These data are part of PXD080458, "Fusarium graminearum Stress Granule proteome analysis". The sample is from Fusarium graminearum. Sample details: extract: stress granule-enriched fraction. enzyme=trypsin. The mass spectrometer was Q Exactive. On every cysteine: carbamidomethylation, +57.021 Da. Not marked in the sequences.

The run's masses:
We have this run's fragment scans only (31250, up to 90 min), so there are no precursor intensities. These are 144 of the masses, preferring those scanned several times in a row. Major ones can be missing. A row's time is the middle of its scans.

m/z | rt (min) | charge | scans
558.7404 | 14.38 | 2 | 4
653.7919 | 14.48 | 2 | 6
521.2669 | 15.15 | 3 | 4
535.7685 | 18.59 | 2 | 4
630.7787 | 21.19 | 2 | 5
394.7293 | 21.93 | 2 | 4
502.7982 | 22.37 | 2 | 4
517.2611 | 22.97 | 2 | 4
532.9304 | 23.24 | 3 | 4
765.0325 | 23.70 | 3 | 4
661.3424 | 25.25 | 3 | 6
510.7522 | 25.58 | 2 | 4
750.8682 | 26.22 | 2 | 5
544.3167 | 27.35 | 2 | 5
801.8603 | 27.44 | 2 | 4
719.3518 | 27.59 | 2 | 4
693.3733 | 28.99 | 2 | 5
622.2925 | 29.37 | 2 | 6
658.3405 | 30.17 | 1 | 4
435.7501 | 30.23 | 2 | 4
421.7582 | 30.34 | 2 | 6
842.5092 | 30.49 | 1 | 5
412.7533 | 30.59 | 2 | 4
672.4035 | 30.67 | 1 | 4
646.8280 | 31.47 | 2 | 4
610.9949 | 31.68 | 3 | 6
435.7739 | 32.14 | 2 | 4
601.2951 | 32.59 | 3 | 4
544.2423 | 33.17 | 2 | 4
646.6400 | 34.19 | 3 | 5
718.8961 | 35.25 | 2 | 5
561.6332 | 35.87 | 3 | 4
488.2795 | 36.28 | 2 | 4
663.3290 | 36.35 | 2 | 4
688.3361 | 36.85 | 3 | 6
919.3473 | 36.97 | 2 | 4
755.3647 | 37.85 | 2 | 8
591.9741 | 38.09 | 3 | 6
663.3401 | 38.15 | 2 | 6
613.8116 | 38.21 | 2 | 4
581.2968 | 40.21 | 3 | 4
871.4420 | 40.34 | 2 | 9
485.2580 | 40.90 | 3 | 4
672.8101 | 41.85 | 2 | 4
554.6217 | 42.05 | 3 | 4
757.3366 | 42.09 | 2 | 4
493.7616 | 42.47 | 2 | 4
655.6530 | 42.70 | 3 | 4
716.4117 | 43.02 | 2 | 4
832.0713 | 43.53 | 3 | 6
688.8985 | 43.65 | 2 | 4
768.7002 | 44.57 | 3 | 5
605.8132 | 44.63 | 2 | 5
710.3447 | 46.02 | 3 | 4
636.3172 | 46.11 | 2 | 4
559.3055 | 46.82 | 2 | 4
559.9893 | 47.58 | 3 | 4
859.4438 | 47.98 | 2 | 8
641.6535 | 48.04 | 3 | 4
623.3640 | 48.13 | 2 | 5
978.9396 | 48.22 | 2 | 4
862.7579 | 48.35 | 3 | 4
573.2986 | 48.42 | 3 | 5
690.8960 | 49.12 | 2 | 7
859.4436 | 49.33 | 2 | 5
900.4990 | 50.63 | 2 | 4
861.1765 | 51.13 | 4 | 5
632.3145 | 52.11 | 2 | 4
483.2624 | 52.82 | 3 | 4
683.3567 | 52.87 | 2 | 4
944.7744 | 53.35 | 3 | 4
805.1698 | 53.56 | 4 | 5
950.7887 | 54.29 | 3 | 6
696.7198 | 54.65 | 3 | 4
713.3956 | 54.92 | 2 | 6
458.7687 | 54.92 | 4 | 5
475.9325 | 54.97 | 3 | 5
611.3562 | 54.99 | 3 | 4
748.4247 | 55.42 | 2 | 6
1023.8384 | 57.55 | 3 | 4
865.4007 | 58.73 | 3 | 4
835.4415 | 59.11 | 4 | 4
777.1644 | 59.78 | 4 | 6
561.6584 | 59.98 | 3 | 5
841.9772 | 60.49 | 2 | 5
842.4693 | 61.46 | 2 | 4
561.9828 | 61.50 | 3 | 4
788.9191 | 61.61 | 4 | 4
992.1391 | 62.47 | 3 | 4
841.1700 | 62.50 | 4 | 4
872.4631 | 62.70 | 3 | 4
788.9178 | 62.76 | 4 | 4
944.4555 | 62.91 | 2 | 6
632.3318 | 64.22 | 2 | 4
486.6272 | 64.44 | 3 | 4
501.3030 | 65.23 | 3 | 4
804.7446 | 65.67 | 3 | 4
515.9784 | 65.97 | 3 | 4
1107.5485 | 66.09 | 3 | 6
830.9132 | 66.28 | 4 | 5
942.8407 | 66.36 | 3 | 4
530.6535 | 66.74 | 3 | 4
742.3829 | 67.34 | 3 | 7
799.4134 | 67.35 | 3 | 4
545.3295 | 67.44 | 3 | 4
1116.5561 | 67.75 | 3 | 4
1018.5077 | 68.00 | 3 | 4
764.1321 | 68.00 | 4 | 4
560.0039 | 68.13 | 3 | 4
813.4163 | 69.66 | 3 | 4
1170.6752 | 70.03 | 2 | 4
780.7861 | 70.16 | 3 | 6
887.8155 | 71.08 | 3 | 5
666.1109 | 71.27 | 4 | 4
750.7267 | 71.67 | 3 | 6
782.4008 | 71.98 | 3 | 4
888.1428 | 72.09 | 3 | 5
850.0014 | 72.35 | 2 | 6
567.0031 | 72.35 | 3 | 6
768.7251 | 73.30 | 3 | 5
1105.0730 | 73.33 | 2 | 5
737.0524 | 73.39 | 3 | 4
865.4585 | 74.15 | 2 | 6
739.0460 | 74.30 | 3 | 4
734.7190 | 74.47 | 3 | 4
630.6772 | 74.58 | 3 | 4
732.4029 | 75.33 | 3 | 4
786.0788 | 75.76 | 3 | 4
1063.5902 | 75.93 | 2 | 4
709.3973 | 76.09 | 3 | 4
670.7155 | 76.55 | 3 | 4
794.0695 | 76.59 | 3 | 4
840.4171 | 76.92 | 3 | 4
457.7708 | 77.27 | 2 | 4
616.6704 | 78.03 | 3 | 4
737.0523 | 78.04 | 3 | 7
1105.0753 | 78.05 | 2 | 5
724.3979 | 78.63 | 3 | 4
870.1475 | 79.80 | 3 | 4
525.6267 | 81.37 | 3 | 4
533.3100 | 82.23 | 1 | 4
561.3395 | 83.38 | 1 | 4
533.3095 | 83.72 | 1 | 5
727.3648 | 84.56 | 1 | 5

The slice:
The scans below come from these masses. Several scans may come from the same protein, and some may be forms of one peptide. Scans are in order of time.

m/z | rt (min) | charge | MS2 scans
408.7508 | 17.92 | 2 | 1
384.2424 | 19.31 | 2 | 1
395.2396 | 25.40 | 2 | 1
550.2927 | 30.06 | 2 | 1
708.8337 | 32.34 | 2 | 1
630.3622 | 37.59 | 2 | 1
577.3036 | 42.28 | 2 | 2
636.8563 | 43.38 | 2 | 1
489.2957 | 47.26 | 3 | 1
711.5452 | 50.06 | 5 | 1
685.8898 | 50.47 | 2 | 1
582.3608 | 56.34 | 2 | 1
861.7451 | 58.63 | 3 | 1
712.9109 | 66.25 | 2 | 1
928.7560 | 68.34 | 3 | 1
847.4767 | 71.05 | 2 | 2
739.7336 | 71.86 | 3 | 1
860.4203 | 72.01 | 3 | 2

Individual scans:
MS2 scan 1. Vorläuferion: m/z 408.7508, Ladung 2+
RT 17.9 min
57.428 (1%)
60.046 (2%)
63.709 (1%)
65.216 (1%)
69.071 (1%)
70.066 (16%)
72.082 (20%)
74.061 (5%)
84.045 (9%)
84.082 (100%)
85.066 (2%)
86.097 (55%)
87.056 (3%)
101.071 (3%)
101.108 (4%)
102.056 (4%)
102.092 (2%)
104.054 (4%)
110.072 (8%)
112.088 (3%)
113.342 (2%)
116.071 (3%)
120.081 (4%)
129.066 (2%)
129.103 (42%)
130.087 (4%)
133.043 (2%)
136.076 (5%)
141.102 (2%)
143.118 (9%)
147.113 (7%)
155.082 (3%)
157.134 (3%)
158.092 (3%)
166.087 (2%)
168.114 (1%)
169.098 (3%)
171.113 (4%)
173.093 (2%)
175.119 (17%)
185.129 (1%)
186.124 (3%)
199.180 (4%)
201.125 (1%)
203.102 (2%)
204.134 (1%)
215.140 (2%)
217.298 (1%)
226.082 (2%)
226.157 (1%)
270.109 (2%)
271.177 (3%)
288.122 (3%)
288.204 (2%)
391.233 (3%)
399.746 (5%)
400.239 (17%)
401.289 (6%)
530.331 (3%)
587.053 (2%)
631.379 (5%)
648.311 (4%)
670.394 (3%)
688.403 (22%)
Best candidate: KGTELLR (near certain)
Protein: Serine/threonine-protein phosphatase (FUG_LOCUS356066, A0A4U9FHH8, Gibberella zeae)
Annotated peaks: 74.061 [immonium T]; 84.045 [immonium E-H2O]; 84.082 [immonium K-NH3]; 86.097 [immonium L/I]; 101.108 [a1]; 102.056 [immonium E]; 112.088 [immonium R-NH3]; 158.092 [y1-NH3]; 168.114 [b2-H2O]; 169.098 [b2-NH3]; 175.119 [y1]; 186.124 [b2]; 270.109 [internal-GTE-H2O]; 271.177 [y2-NH3]; 288.122 [internal-GTE]; 288.204 [y2]; 399.746 [prec-H2O 2+]; 400.239 [prec-NH3 2+]; 401.289 [y3]; 530.331 [y4]; 631.379 [y5]; 670.394 [y6-H2O]; 688.403 [y6]

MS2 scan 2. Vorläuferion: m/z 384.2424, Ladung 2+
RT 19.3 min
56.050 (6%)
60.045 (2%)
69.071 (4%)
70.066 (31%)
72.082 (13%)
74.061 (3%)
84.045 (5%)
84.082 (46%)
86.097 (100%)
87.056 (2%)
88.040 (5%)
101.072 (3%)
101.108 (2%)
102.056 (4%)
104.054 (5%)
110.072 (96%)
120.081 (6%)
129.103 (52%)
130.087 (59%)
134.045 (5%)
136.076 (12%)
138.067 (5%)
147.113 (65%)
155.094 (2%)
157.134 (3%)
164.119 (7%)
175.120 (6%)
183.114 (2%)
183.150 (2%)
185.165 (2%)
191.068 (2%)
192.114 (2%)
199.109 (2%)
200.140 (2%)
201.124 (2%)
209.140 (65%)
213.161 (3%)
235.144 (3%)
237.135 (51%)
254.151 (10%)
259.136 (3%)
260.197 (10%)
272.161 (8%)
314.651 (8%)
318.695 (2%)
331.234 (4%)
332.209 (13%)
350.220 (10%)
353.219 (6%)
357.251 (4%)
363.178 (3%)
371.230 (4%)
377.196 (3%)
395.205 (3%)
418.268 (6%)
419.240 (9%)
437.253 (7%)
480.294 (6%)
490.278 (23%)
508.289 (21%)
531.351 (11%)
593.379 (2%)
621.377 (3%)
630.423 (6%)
Best candidate: HVLSAIK (near certain)
Protein: N-alpha-acetyltransferase 16, NatA auxiliary subunit (FUG_LOCUS55388, A0A2H3G284, Gibberella zeae)
Annotated peaks: 60.045 [immonium S]; 72.082 [immonium V]; 84.082 [immonium K-NH3]; 86.097 [immonium L/I]; 101.108 [immonium K]; 110.072 [immonium H]; 129.103 [y1-H2O]; 130.087 [y1-NH3]; 147.113 [y1]; 185.165 [internal-VL-CO]; 201.124 [y4-NH3 2+]; 209.140 [a2]; 213.161 [internal-VL]; 237.135 [b2]; 254.151 [internal-LSA-H2O]; 260.197 [y2]; 272.161 [internal-LSA]; 331.234 [y3]; 332.209 [b3-H2O]; 350.220 [b3]; 371.230 [internal-VLSA]; 418.268 [y4]; 419.240 [b4-H2O]; 437.253 [b4]; 480.294 [a5]; 490.278 [b5-H2O]; 508.289 [b5]; 531.351 [y5]; 593.379 [a6]; 621.377 [b6]; 630.423 [y6]

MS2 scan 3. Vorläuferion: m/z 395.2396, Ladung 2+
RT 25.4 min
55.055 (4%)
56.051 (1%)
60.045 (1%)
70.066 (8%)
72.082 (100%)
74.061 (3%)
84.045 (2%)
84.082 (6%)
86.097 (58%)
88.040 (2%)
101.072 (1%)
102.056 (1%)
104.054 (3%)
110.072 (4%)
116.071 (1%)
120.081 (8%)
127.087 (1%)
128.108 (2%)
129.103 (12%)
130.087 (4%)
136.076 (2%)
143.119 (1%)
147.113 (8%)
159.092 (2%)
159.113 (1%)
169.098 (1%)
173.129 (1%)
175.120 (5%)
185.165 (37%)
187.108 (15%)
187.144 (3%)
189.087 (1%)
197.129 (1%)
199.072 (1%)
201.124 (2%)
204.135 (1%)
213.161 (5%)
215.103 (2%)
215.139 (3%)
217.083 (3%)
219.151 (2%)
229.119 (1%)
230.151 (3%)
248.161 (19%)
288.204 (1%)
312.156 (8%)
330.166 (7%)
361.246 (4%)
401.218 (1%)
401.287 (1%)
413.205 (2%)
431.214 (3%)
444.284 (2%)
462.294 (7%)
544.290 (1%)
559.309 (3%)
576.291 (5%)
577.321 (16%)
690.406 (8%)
Best candidate: VLDTLTK (near certain)
Protein: Kinetochore protein Sos7 coiled-coil domain-containing protein (FUG_LOCUS636, A0A2H3FQ79, Gibberella zeae)
Annotated peaks: 72.082 [immonium V]; 74.061 [immonium T]; 84.082 [immonium K-NH3]; 86.097 [immonium L/I]; 88.040 [immonium D]; 129.103 [y1-H2O]; 130.087 [y1-NH3]; 147.113 [y1]; 185.165 [a2]; 187.144 [internal-TL-CO]; 189.087 [internal-DT-CO]; 197.129 [internal-TL-H2O]; 199.072 [internal-DT-H2O]; 201.124 [internal-LD-CO]; 213.161 [b2]; 215.139 [internal-TL]; 217.083 [internal-DT]; 229.119 [internal-LD]; 230.151 [y2-H2O]; 248.161 [y2]; 312.156 [internal-LDT-H2O]; 330.166 [internal-LDT]; 361.246 [y3]; 431.214 [internal-DTLT]; 444.284 [y4-H2O]; 462.294 [y4]; 559.309 [y5-H2O]; 577.321 [y5]; 690.406 [y6]

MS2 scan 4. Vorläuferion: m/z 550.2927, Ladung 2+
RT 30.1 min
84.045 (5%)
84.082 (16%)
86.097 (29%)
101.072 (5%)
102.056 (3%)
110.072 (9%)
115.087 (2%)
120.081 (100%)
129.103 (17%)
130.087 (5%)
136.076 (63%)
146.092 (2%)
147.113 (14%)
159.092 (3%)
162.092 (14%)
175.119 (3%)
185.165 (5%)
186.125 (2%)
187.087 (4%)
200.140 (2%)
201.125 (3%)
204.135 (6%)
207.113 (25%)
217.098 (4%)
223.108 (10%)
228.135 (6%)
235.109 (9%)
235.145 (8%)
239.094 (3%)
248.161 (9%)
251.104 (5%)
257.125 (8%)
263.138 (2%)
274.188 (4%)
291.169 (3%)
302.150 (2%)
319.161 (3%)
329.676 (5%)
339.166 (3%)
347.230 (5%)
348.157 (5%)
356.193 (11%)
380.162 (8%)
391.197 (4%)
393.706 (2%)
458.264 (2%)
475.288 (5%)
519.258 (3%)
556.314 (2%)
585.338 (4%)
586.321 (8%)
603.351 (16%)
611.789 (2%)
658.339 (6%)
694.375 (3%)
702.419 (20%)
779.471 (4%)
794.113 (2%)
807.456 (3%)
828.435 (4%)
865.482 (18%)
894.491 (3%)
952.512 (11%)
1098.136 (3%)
Best candidate: FSYVQQVTK (near certain)
Protein: Kinetochore protein Sos7 coiled-coil domain-containing protein (FUG_LOCUS636, A0A2H3FQ79, Gibberella zeae)
Annotated peaks: 84.045 [immonium Q-NH3]; 84.082 [immonium K-NH3]; 101.072 [immonium Q]; 120.081 [immonium F]; 129.103 [y1-H2O]; 130.087 [y1-NH3]; 136.076 [immonium Y]; 147.113 [y1]; 200.140 [internal-VQ-CO]; 201.125 [internal-VT]; 207.113 [a2]; 217.098 [b2-H2O]; 223.108 [internal-SY-CO]; 228.135 [internal-VQ]; 235.109 [b2]; 235.145 [internal-YV-CO]; 248.161 [y2]; 251.104 [internal-SY]; 257.125 [internal-QQ]; 263.138 [internal-YV]; 347.230 [y3]; 356.193 [internal-VQQ]; 380.162 [b3-H2O]; 391.197 [internal-YVQ]; 458.264 [y4-NH3]; 475.288 [y4]; 519.258 [internal-YVQQ]; 585.338 [y5-H2O]; 586.321 [y5-NH3]; 603.351 [y5]; 702.419 [y6]; 865.482 [y7]; 952.512 [y8]

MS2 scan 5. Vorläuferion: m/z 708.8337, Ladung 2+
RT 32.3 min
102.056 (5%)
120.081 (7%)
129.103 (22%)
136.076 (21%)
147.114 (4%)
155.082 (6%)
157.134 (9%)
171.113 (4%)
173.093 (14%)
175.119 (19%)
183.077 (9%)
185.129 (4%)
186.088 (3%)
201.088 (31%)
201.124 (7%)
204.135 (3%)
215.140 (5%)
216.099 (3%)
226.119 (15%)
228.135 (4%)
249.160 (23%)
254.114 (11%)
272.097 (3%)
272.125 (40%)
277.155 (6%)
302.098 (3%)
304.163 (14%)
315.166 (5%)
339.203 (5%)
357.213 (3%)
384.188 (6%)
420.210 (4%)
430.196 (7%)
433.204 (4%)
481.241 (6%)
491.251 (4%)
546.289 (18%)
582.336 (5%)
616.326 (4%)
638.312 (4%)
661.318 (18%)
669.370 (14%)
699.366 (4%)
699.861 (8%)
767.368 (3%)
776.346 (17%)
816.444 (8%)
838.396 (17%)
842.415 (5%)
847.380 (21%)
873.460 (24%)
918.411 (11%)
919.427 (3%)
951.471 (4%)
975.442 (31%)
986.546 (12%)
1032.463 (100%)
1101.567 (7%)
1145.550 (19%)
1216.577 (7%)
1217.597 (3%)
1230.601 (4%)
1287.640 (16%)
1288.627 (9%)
Best candidate: EAALGGAADDLEER (near certain)
Protein: Kinetochore protein Sos7 coiled-coil domain-containing protein (FUG_LOCUS636, A0A2H3FQ79, Gibberella zeae)
Annotated peaks: 102.056 [a1]; 157.134 [internal-AL-CO]; 171.113 [internal-LG]; 173.093 [a2]; 175.119 [y1]; 183.077 [b2-H2O]; 185.129 [internal-AL]; 186.088 [internal-GGA]; 201.088 [b2]; 228.135 [internal-LGG]; 254.114 [b3-H2O]; 272.125 [b3]; 302.098 [internal-ADD]; 304.163 [y2]; 433.204 [y3]; 481.241 [b6-H2O]; 546.289 [y4]; 661.318 [y5]; 776.346 [y6]; 847.380 [y7]; 918.411 [y8]; 975.442 [y9]; 1032.463 [y10]; 1145.550 [y11]; 1216.577 [y12]
Probable co-eluting peptide: KGEDLGFSGGPPVR, 2+, precursor 708.37. Ions: 315.166 [b3]; 430.196 [b4]; 582.336 [y6]; 669.370 [y7]; 816.444 [y8]; 873.460 [y9]; 986.546 [y10]; 1101.567 [y11]; 1287.640 [y13]

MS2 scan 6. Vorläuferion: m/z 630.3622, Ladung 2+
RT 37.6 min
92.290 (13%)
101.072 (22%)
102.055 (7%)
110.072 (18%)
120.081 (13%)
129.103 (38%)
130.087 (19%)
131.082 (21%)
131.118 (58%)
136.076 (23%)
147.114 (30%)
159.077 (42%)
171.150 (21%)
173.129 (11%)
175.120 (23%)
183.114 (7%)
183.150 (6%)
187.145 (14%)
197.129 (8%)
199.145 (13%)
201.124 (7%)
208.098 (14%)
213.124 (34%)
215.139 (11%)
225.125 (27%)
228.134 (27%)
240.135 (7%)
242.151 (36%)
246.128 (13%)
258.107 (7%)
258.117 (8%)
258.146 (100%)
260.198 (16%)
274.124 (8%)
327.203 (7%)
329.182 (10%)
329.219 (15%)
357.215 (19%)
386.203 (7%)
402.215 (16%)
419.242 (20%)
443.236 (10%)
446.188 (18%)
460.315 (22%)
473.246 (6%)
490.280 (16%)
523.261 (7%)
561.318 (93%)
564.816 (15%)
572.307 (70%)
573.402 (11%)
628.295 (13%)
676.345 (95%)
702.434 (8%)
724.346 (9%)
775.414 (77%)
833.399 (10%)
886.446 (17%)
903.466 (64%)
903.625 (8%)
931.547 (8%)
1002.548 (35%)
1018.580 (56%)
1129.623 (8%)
Best candidate: LQSTQEISIIK (near certain)
Protein: Kinetochore protein Sos7 coiled-coil domain-containing protein (FUG_LOCUS636, A0A2H3FQ79, Gibberella zeae)
Annotated peaks: 101.072 [immonium Q]; 102.055 [immonium E]; 129.103 [y1-H2O]; 130.087 [y1-NH3]; 147.114 [y1]; 225.125 [b2-NH3]; 242.151 [b2]; 260.198 [y2]; 329.182 [b3]; 460.315 [y4]; 564.816 [y10-H2O 2+]; 573.402 [y5]; 702.434 [y6]; 931.547 [y8]; 1018.580 [y9]; 1129.623 [y10-NH3]

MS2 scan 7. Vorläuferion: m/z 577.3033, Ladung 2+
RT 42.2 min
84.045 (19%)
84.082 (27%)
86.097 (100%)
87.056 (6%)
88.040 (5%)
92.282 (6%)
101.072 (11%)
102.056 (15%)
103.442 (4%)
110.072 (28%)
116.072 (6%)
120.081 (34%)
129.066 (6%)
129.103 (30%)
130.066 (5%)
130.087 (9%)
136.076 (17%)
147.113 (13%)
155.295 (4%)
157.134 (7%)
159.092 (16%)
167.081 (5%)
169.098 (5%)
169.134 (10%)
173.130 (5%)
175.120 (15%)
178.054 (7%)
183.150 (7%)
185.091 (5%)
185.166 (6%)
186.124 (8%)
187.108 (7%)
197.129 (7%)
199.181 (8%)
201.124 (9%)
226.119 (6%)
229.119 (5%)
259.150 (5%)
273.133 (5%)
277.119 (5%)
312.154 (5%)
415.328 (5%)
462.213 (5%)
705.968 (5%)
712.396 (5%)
Best candidate: no reliable match

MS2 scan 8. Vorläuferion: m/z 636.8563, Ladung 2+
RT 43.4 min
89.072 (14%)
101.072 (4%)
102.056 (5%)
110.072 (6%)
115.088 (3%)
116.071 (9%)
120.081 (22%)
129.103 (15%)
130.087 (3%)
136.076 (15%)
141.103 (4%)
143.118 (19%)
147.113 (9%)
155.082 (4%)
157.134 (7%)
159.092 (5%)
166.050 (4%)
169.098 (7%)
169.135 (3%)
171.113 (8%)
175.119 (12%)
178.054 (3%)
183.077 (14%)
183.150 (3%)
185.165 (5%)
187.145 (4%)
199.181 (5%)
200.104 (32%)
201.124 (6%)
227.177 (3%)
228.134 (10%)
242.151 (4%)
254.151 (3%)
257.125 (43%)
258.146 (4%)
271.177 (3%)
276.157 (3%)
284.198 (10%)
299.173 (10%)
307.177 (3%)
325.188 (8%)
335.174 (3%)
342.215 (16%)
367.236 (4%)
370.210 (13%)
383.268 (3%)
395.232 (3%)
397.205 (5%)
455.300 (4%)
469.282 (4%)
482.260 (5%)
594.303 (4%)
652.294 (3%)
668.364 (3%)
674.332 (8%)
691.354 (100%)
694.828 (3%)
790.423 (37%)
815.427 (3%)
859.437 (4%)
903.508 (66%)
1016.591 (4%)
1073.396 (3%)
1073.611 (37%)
Best candidate: AQGIIVPGGFGTR (near certain)
Protein: CTP synthase (URA7, O74638, Gibberella zeae)
Annotated peaks: 101.072 [immonium Q]; 120.081 [immonium F]; 143.118 [internal-GI-CO]; 155.082 [internal-PG]; 171.113 [internal-GI]; 175.119 [y1]; 183.077 [b2-NH3]; 199.181 [internal-II-CO]; 200.104 [b2]; 227.177 [internal-II]; 254.151 [internal-VPG]; 257.125 [b3]; 284.198 [internal-GII]; 299.173 [internal-QGI]; 342.215 [a4]; 367.236 [internal-IVPG]; 370.210 [b4]; 383.268 [internal-GIIV]; 594.303 [y6]; 674.332 [y7-NH3]; 691.354 [y7]; 790.423 [y8]; 903.508 [y9]; 1016.591 [y10]; 1073.611 [y11]

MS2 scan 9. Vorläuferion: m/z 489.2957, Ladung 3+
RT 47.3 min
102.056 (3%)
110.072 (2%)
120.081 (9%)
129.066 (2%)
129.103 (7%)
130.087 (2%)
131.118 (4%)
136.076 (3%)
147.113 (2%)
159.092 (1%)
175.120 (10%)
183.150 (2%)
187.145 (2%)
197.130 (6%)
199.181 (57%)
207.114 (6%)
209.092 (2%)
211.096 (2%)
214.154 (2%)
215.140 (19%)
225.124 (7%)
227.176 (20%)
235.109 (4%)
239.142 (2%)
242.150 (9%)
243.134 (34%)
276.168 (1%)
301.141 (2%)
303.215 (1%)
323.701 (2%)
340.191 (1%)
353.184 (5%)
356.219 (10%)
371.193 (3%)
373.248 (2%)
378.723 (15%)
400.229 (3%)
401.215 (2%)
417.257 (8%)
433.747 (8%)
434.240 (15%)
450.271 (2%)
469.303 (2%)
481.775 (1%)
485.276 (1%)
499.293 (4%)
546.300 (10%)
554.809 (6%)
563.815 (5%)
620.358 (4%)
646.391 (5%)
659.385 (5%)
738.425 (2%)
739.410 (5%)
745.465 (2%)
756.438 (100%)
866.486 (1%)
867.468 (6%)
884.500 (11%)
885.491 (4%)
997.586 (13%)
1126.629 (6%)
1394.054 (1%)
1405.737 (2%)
Best candidate: LLIELQPLENKR (near certain)
Protein: Kinetochore protein Sos7 coiled-coil domain-containing protein (FUG_LOCUS636, A0A2H3FQ79, Gibberella zeae)
Annotated peaks: 102.056 [immonium E]; 175.120 [y1]; 199.181 [a2]; 214.154 [internal-LQ-CO]; 215.140 [internal-IE-CO]; 225.124 [internal-IE-H2O]; 227.176 [b2]; 242.150 [internal-LQ]; 243.134 [internal-IE]; 303.215 [y2]; 353.184 [internal-ELQ-H2O]; 356.219 [internal-LIE]; 371.193 [internal-ELQ]; 378.723 [y6 2+]; 400.229 [y3-NH3]; 417.257 [y3]; 433.747 [y7-H2O 2+]; 434.240 [y7-NH3 2+]; 469.303 [b4]; 485.276 [internal-LENK]; 499.293 [y8 2+]; 546.300 [y4]; 554.809 [y9-H2O 2+]; 563.815 [y9 2+]; 620.358 [y10 2+]; 646.391 [b11 2+]; 659.385 [y5]; 738.425 [y6-H2O]; 739.410 [y6-NH3]; 756.438 [y6]; 866.486 [y7-H2O]; 867.468 [y7-NH3]; 884.500 [y7]; 997.586 [y8]; 1126.629 [y9]

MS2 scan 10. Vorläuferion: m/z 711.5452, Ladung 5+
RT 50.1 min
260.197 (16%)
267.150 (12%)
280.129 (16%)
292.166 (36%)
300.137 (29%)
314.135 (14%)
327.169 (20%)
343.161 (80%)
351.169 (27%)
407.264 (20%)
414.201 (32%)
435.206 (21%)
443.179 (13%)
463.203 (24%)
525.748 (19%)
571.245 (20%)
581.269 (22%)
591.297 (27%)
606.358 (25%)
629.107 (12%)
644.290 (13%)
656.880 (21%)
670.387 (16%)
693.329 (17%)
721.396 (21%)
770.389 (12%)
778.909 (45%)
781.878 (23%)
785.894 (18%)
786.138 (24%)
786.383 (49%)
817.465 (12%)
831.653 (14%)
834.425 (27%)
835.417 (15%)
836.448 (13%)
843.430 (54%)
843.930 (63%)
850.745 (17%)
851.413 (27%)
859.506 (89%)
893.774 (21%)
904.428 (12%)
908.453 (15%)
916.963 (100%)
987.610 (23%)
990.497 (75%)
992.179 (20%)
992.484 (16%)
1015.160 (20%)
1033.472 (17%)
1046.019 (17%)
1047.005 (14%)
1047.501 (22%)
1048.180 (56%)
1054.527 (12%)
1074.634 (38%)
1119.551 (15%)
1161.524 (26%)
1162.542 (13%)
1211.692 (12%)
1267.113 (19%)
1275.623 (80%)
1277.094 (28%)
Best candidate: DVQAPAMYKPTDEQFFEDETHSKPNLQFLK (near certain)
Protein: Serine/threonine-protein phosphatase (FUG_LOCUS356066, A0A4U9FHH8, Gibberella zeae)
Annotated peaks: 260.197 [y2]; 292.166 [internal-YK]; 300.137 [internal-PAM]; 314.135 [internal-PTD]; 343.161 [b3]; 407.264 [y3]; 414.201 [b4]; 443.179 [internal-PTDE]; 463.203 [internal-PAMY]; 591.297 [internal-PAMYK]; 656.880 [y11 2+]; 721.396 [y12 2+]; 770.389 [y13-NH3 2+]; 778.909 [y13 2+]; 834.425 [y14-H2O 2+]; 843.430 [y14 2+]; 843.930 [y14 2+ iso1]; 850.745 [y21 3+]; 859.506 [y7]; 908.453 [y15-NH3 2+]; 916.963 [y15 2+]; 987.610 [y8]; 990.497 [y16 2+]; 1015.160 [y25 3+]; 1046.019 [y17-NH3 2+]; 1047.501 [y26 3+]; 1054.527 [y17 2+]; 1074.634 [y9]; 1211.692 [y10]; 1267.113 [y21-NH3 2+]; 1275.623 [y21 2+]

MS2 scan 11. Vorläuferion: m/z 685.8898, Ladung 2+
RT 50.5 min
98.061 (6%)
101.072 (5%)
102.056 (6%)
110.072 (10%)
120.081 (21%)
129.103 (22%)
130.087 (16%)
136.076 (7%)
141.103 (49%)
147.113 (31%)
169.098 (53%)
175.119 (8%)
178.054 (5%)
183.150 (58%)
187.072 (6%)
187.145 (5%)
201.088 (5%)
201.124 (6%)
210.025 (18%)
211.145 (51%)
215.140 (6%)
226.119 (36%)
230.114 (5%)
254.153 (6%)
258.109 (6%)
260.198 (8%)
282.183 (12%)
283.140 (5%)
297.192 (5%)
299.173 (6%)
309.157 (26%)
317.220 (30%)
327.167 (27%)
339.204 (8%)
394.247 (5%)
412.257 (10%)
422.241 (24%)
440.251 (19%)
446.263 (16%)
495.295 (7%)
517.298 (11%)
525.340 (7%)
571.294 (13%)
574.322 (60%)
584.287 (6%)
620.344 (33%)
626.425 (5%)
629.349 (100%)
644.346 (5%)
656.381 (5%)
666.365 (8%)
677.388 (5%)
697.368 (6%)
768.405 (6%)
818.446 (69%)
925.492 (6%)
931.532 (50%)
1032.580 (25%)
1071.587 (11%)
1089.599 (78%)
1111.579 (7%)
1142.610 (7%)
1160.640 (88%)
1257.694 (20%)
Best candidate: LPAGTLMLGAEGLK (near certain)
Protein: Serine/threonine-protein phosphatase (FUG_LOCUS356066, A0A4U9FHH8, Gibberella zeae)
Annotated peaks: 102.056 [immonium E]; 129.103 [y1-H2O]; 130.087 [y1-NH3]; 141.103 [internal-PA-CO]; 147.113 [y1]; 169.098 [internal-PA]; 183.150 [a2]; 187.072 [internal-EG]; 187.145 [internal-TL-CO]; 201.088 [internal-AE]; 211.145 [b2]; 215.140 [internal-TL]; 226.119 [internal-PAG]; 230.114 [internal-AGT]; 258.109 [internal-GAE]; 260.198 [y2]; 282.183 [b3]; 317.220 [y3]; 327.167 [internal-PAGT]; 339.204 [b4]; 412.257 [a5]; 422.241 [b5-H2O]; 440.251 [b5]; 446.263 [y4]; 517.298 [y5]; 571.294 [internal-PAGTLM]; 574.322 [y6]; 620.344 [y13-H2O 2+]; 629.349 [y13 2+]; 666.365 [b7-H2O]; 818.446 [y8]; 931.532 [y9]; 1032.580 [y10]; 1071.587 [y11-H2O]; 1089.599 [y11]; 1111.579 [b12]; 1160.640 [y12]; 1257.694 [y13]

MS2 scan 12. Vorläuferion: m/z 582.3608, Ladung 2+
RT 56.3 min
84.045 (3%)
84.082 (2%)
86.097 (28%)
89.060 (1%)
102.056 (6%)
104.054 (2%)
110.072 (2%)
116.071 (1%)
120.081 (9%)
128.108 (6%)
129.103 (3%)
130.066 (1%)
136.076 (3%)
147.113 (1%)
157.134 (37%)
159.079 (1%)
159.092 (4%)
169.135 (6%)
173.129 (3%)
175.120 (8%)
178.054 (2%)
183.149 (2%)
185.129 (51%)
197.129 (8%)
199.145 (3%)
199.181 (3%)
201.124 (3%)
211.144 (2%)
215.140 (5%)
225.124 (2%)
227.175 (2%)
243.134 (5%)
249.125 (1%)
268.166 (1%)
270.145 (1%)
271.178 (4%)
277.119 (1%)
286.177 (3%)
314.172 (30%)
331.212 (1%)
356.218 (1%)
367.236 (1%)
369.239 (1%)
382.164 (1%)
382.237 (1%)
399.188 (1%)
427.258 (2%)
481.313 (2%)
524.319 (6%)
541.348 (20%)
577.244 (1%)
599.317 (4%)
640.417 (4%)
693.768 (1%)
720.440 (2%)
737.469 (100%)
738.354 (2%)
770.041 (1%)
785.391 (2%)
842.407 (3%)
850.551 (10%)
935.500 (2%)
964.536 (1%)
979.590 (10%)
Best candidate: ALELPVPLGVR (near certain)
Protein: Small ribosomal subunit protein uS7m (FUG_LOCUS733, A0A2H3FLL4, Gibberella zeae)
Annotated peaks: 84.045 [immonium E-H2O]; 86.097 [immonium L/I]; 102.056 [immonium E]; 157.134 [a2]; 169.135 [internal-PV-CO]; 175.120 [y1]; 183.149 [internal-LP-CO]; 185.129 [b2]; 197.129 [internal-PV]; 211.144 [internal-LP]; 215.140 [internal-LE-CO]; 225.124 [internal-LE-H2O]; 243.134 [internal-LE]; 268.166 [internal-PLG]; 271.178 [y5 2+]; 286.177 [a3]; 314.172 [b3]; 331.212 [y3]; 356.218 [internal-LEL]; 367.236 [internal-VPLG]; 369.239 [y7 2+]; 427.258 [b4]; 524.319 [y5-NH3]; 541.348 [y5]; 640.417 [y6]; 720.440 [b7]; 737.469 [y7]; 850.551 [y8]; 979.590 [y9]

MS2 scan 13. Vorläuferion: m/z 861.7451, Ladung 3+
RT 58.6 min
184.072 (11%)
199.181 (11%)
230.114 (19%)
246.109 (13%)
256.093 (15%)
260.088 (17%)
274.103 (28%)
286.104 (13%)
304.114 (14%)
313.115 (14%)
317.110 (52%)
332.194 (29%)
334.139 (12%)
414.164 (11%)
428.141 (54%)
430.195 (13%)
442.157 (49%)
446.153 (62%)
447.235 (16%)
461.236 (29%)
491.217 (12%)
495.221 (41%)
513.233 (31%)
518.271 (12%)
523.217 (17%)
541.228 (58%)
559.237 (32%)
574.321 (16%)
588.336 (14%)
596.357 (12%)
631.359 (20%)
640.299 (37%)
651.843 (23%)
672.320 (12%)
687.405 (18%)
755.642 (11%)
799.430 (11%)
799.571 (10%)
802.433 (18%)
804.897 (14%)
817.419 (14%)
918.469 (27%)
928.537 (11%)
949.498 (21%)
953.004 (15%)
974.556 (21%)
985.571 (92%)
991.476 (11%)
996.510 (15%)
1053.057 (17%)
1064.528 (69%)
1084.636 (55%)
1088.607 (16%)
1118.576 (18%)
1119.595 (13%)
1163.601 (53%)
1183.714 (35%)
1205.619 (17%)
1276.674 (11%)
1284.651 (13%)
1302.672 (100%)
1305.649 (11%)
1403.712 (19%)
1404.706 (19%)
Best candidate: TSDASNSAFDALTPSSLTADLAHYK (very likely)
Protein: Kinetochore protein Sos7 coiled-coil domain-containing protein (FUG_LOCUS636, A0A2H3FQ79, Gibberella zeae)
Annotated peaks: 286.104 [b3-H2O]; 304.114 [b3]; 447.235 [y3]; 518.271 [y4]; 631.359 [y5]; 651.843 [y12 2+]; 817.419 [y7]; 918.469 [y8]; 1118.576 [y10]; 1205.619 [y11]; 1284.651 [y12-H2O]; 1302.672 [y12]; 1403.712 [y13]; 1404.706 [y13 iso1]

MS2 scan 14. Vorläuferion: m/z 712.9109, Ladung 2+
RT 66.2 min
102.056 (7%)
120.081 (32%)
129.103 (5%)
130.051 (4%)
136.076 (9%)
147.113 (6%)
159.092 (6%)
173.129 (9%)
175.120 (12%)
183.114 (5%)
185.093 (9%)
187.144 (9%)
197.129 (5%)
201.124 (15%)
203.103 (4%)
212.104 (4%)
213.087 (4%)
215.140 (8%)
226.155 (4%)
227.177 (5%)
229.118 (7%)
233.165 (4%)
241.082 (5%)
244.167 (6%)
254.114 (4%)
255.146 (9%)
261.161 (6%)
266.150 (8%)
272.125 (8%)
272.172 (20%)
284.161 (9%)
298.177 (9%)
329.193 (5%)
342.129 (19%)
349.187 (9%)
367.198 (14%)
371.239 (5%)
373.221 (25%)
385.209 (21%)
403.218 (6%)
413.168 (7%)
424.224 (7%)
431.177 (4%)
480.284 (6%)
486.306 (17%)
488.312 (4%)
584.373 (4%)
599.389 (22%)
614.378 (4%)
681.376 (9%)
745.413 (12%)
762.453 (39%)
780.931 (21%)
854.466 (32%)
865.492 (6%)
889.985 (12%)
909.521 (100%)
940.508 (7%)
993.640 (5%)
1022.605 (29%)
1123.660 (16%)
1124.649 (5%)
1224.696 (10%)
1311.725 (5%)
Best candidate: LSTTIFYLLTPR (near certain)
Protein: DUF985 domain-containing protein (FUG_LOCUS35105, A0A2H3FW32, Gibberella zeae)
Annotated peaks: 120.081 [immonium F]; 136.076 [immonium Y]; 173.129 [a2]; 175.120 [y1]; 183.114 [b2-H2O]; 185.093 [internal-TT-H2O]; 187.144 [internal-TI-CO]; 197.129 [internal-TI-H2O]; 201.124 [b2]; 203.103 [internal-TT]; 215.140 [internal-TI]; 227.177 [internal-LL]; 233.165 [internal-IF-CO]; 255.146 [y2-NH3]; 261.161 [internal-IF]; 272.172 [y2]; 284.161 [b3-H2O]; 373.221 [y3]; 385.209 [b4-H2O]; 403.218 [b4]; 424.224 [internal-IFY]; 486.306 [y4]; 599.389 [y5]; 762.453 [y6]; 909.521 [y7]; 1022.605 [y8]; 1123.660 [y9]; 1224.696 [y10]; 1311.725 [y11]

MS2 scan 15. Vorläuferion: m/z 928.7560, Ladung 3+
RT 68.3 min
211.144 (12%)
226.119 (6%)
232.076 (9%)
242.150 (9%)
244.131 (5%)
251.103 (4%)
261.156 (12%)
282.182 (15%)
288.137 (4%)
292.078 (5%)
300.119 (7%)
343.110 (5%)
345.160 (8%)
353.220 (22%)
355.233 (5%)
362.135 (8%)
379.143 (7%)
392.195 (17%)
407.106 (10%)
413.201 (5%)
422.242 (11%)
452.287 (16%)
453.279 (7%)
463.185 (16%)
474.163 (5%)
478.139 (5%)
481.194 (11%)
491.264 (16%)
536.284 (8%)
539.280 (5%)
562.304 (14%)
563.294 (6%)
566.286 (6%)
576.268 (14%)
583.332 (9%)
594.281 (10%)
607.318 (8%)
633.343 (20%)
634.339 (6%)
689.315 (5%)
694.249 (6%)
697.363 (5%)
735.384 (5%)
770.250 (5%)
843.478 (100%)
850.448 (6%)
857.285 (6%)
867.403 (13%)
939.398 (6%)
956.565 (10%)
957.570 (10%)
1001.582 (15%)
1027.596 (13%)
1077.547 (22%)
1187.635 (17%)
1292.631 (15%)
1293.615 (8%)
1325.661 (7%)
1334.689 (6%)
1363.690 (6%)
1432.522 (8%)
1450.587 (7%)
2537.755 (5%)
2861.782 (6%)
Best candidate: YSETIYEACMDSFCALPLAAVMNK (very likely)
Protein: Serine/threonine-protein phosphatase (FUG_LOCUS356066, A0A4U9FHH8, Gibberella zeae)
Annotated peaks: 211.144 [internal-LP]; 232.076 [internal-AC]; 242.150 [internal-AAV]; 244.131 [y2-NH3]; 251.103 [b2]; 261.156 [y2]; 282.182 [internal-ALP]; 292.078 [internal-CM]; 345.160 [internal-CAL]; 353.220 [internal-PLAA]; 355.233 [internal-LAAV]; 362.135 [b3-H2O]; 379.143 [internal-FCA]; 392.195 [y3]; 407.106 [internal-CMD]; 422.242 [y8 2+]; 452.287 [internal-PLAAV]; 463.185 [b4-H2O]; 481.194 [b4]; 491.264 [y4]; 562.304 [y5]; 566.286 [a5]; 576.268 [b5-H2O]; 583.332 [internal-PLAAVM]; 594.281 [b5]; 633.343 [y6]; 843.478 [y8]; 939.398 [b8-H2O]; 956.565 [y9]; 957.570 [y9 iso1]; 1027.596 [y10]; 1187.635 [y11]; 1334.689 [y12]; 1432.522 [b12-H2O]

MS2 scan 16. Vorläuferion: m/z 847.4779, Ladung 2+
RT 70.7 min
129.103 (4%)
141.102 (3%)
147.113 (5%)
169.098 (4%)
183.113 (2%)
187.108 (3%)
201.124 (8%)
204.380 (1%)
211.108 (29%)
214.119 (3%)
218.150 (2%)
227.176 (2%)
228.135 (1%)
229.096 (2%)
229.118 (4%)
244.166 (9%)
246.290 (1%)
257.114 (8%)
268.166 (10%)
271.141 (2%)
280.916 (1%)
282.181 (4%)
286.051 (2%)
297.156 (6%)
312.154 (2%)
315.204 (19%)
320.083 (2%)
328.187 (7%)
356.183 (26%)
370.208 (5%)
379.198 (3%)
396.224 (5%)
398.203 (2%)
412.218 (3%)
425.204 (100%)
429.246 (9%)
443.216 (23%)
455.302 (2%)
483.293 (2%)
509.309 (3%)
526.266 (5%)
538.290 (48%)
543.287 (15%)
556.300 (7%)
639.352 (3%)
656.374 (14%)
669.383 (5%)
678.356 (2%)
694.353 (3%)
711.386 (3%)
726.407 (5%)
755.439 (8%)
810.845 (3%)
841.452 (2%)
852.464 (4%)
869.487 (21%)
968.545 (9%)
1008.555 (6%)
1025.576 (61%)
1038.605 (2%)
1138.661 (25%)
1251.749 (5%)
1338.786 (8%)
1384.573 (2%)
Best candidate: no reliable match

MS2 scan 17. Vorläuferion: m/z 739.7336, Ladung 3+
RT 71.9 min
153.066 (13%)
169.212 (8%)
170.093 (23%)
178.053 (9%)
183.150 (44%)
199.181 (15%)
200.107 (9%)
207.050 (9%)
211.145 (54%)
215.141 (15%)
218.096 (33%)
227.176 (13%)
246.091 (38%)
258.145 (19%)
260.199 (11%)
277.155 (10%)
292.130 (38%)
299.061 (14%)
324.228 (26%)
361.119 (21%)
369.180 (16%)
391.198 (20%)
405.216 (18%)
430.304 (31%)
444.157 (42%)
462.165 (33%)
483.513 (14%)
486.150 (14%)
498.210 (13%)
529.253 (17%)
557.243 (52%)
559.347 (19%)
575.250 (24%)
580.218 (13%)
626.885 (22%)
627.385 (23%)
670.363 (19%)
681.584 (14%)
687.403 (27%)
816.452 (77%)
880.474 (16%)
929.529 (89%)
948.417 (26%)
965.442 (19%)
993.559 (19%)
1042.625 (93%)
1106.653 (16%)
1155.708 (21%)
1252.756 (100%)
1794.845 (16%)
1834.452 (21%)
Best candidate: NMDTIYQVPLLLEQEGLLK (near certain)
Protein: CTP synthase (URA7, O74638, Gibberella zeae)
Annotated peaks: 183.150 [internal-PL-CO]; 199.181 [internal-LL-CO]; 211.145 [internal-PL]; 215.141 [internal-TI]; 218.096 [a2]; 227.176 [internal-LL]; 246.091 [b2]; 260.199 [y2]; 277.155 [internal-IY]; 292.130 [internal-YQ]; 324.228 [internal-PLL]; 361.119 [b3]; 391.198 [internal-YQV]; 405.216 [internal-IYQ]; 430.304 [y4]; 444.157 [b4-H2O]; 462.165 [b4]; 557.243 [b5-H2O]; 559.347 [y5]; 575.250 [b5]; 626.885 [y11 2+]; 627.385 [y11 2+ iso1]; 687.403 [y6]; 816.452 [y7]; 929.529 [y8]; 948.417 [b8-NH3]; 965.442 [b8]; 1042.625 [y9]; 1155.708 [y10]; 1252.756 [y11]

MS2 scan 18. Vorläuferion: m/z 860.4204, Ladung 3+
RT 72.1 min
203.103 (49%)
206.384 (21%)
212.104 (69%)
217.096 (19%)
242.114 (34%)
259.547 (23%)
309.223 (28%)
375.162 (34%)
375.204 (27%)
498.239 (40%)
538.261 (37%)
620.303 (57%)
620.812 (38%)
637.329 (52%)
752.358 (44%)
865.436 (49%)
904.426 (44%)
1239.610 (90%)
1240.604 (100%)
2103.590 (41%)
Best candidate: TTGFPSVMTIFSAPNYLDVYNNK (very likely)
Protein: Serine/threonine-protein phosphatase (FUG_LOCUS356066, A0A4U9FHH8, Gibberella zeae)
Annotated peaks: 203.103 [b2]; 212.104 [internal-PN]; 242.114 [b3-H2O]; 375.204 [y3]; 538.261 [y4]; 620.303 [y10 2+]; 637.329 [y5]; 752.358 [y6]; 865.436 [y7]; 904.426 [b9-H2O]; 1239.610 [y10]; 1240.604 [y10 iso1]

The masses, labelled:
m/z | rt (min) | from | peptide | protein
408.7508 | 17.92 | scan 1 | KGTELLR | Serine/threonine-protein phosphatase (A0A4U9FHH8)
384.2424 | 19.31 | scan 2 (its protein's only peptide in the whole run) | HVLSAIK | N-alpha-acetyltransferase 16, NatA auxiliary subunit (A0A2H3G284) (rests on one peptide)
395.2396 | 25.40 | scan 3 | VLDTLTK | Kinetochore protein Sos7 coiled-coil domain-containing protein (A0A2H3FQ79)
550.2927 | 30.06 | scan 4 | FSYVQQVTK | Kinetochore protein Sos7 coiled-coil domain-containing protein (A0A2H3FQ79)
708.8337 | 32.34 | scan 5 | EAALGGAADDLEER | Kinetochore protein Sos7 coiled-coil domain-containing protein (A0A2H3FQ79)
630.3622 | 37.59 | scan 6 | LQSTQEISIIK | Kinetochore protein Sos7 coiled-coil domain-containing protein (A0A2H3FQ79)
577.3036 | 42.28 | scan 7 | unlabelled | -
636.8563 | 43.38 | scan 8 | AQGIIVPGGFGTR | URA7
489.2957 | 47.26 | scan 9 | LLIELQPLENKR | Kinetochore protein Sos7 coiled-coil domain-containing protein (A0A2H3FQ79)
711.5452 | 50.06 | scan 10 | DVQAPAMYKPTDEQFFEDETHSKPNLQFLK | Serine/threonine-protein phosphatase (A0A4U9FHH8)
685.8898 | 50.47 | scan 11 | LPAGTLMLGAEGLK | Serine/threonine-protein phosphatase (A0A4U9FHH8)
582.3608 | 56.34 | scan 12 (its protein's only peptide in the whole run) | ALELPVPLGVR | Small ribosomal subunit protein uS7m (A0A2H3FLL4) (rests on one peptide)
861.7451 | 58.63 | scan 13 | TSDASNSAFDALTPSSLTADLAHYK | Kinetochore protein Sos7 coiled-coil domain-containing protein (A0A2H3FQ79)
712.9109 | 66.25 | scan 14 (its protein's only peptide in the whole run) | LSTTIFYLLTPR | DUF985 domain-containing protein (A0A2H3FW32) (rests on one peptide)
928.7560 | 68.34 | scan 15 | YSETIYEACMDSFCALPLAAVMNK | Serine/threonine-protein phosphatase (A0A4U9FHH8)
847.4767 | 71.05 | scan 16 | unlabelled | -
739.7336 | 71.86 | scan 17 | NMDTIYQVPLLLEQEGLLK | URA7
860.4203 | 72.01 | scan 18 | TTGFPSVMTIFSAPNYLDVYNNK | Serine/threonine-protein phosphatase (A0A4U9FHH8)

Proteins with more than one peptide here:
- Scans 1, 10, 11, 15 and 18: 5 peptides of Serine/threonine-protein phosphatase (FUG_LOCUS356066, A0A4U9FHH8, Gibberella zeae). These scans cover residues 59-88, 108-114, 211-234, 337-359 and 484-497 of its 566 residues.
- Scans 3, 4, 5, 6, 9 and 13: 6 peptides of Kinetochore protein Sos7 coiled-coil domain-containing protein (FUG_LOCUS636, A0A2H3FQ79, Gibberella zeae). These scans cover residues 9-26, 43-67, 75-83, 225-236 and 251-264 of its 283 residues.
- Scans 8 and 17: 2 peptides of CTP synthase (URA7, O74638, Gibberella zeae). These scans cover residues 244-262 and 368-380 of its 580 residues.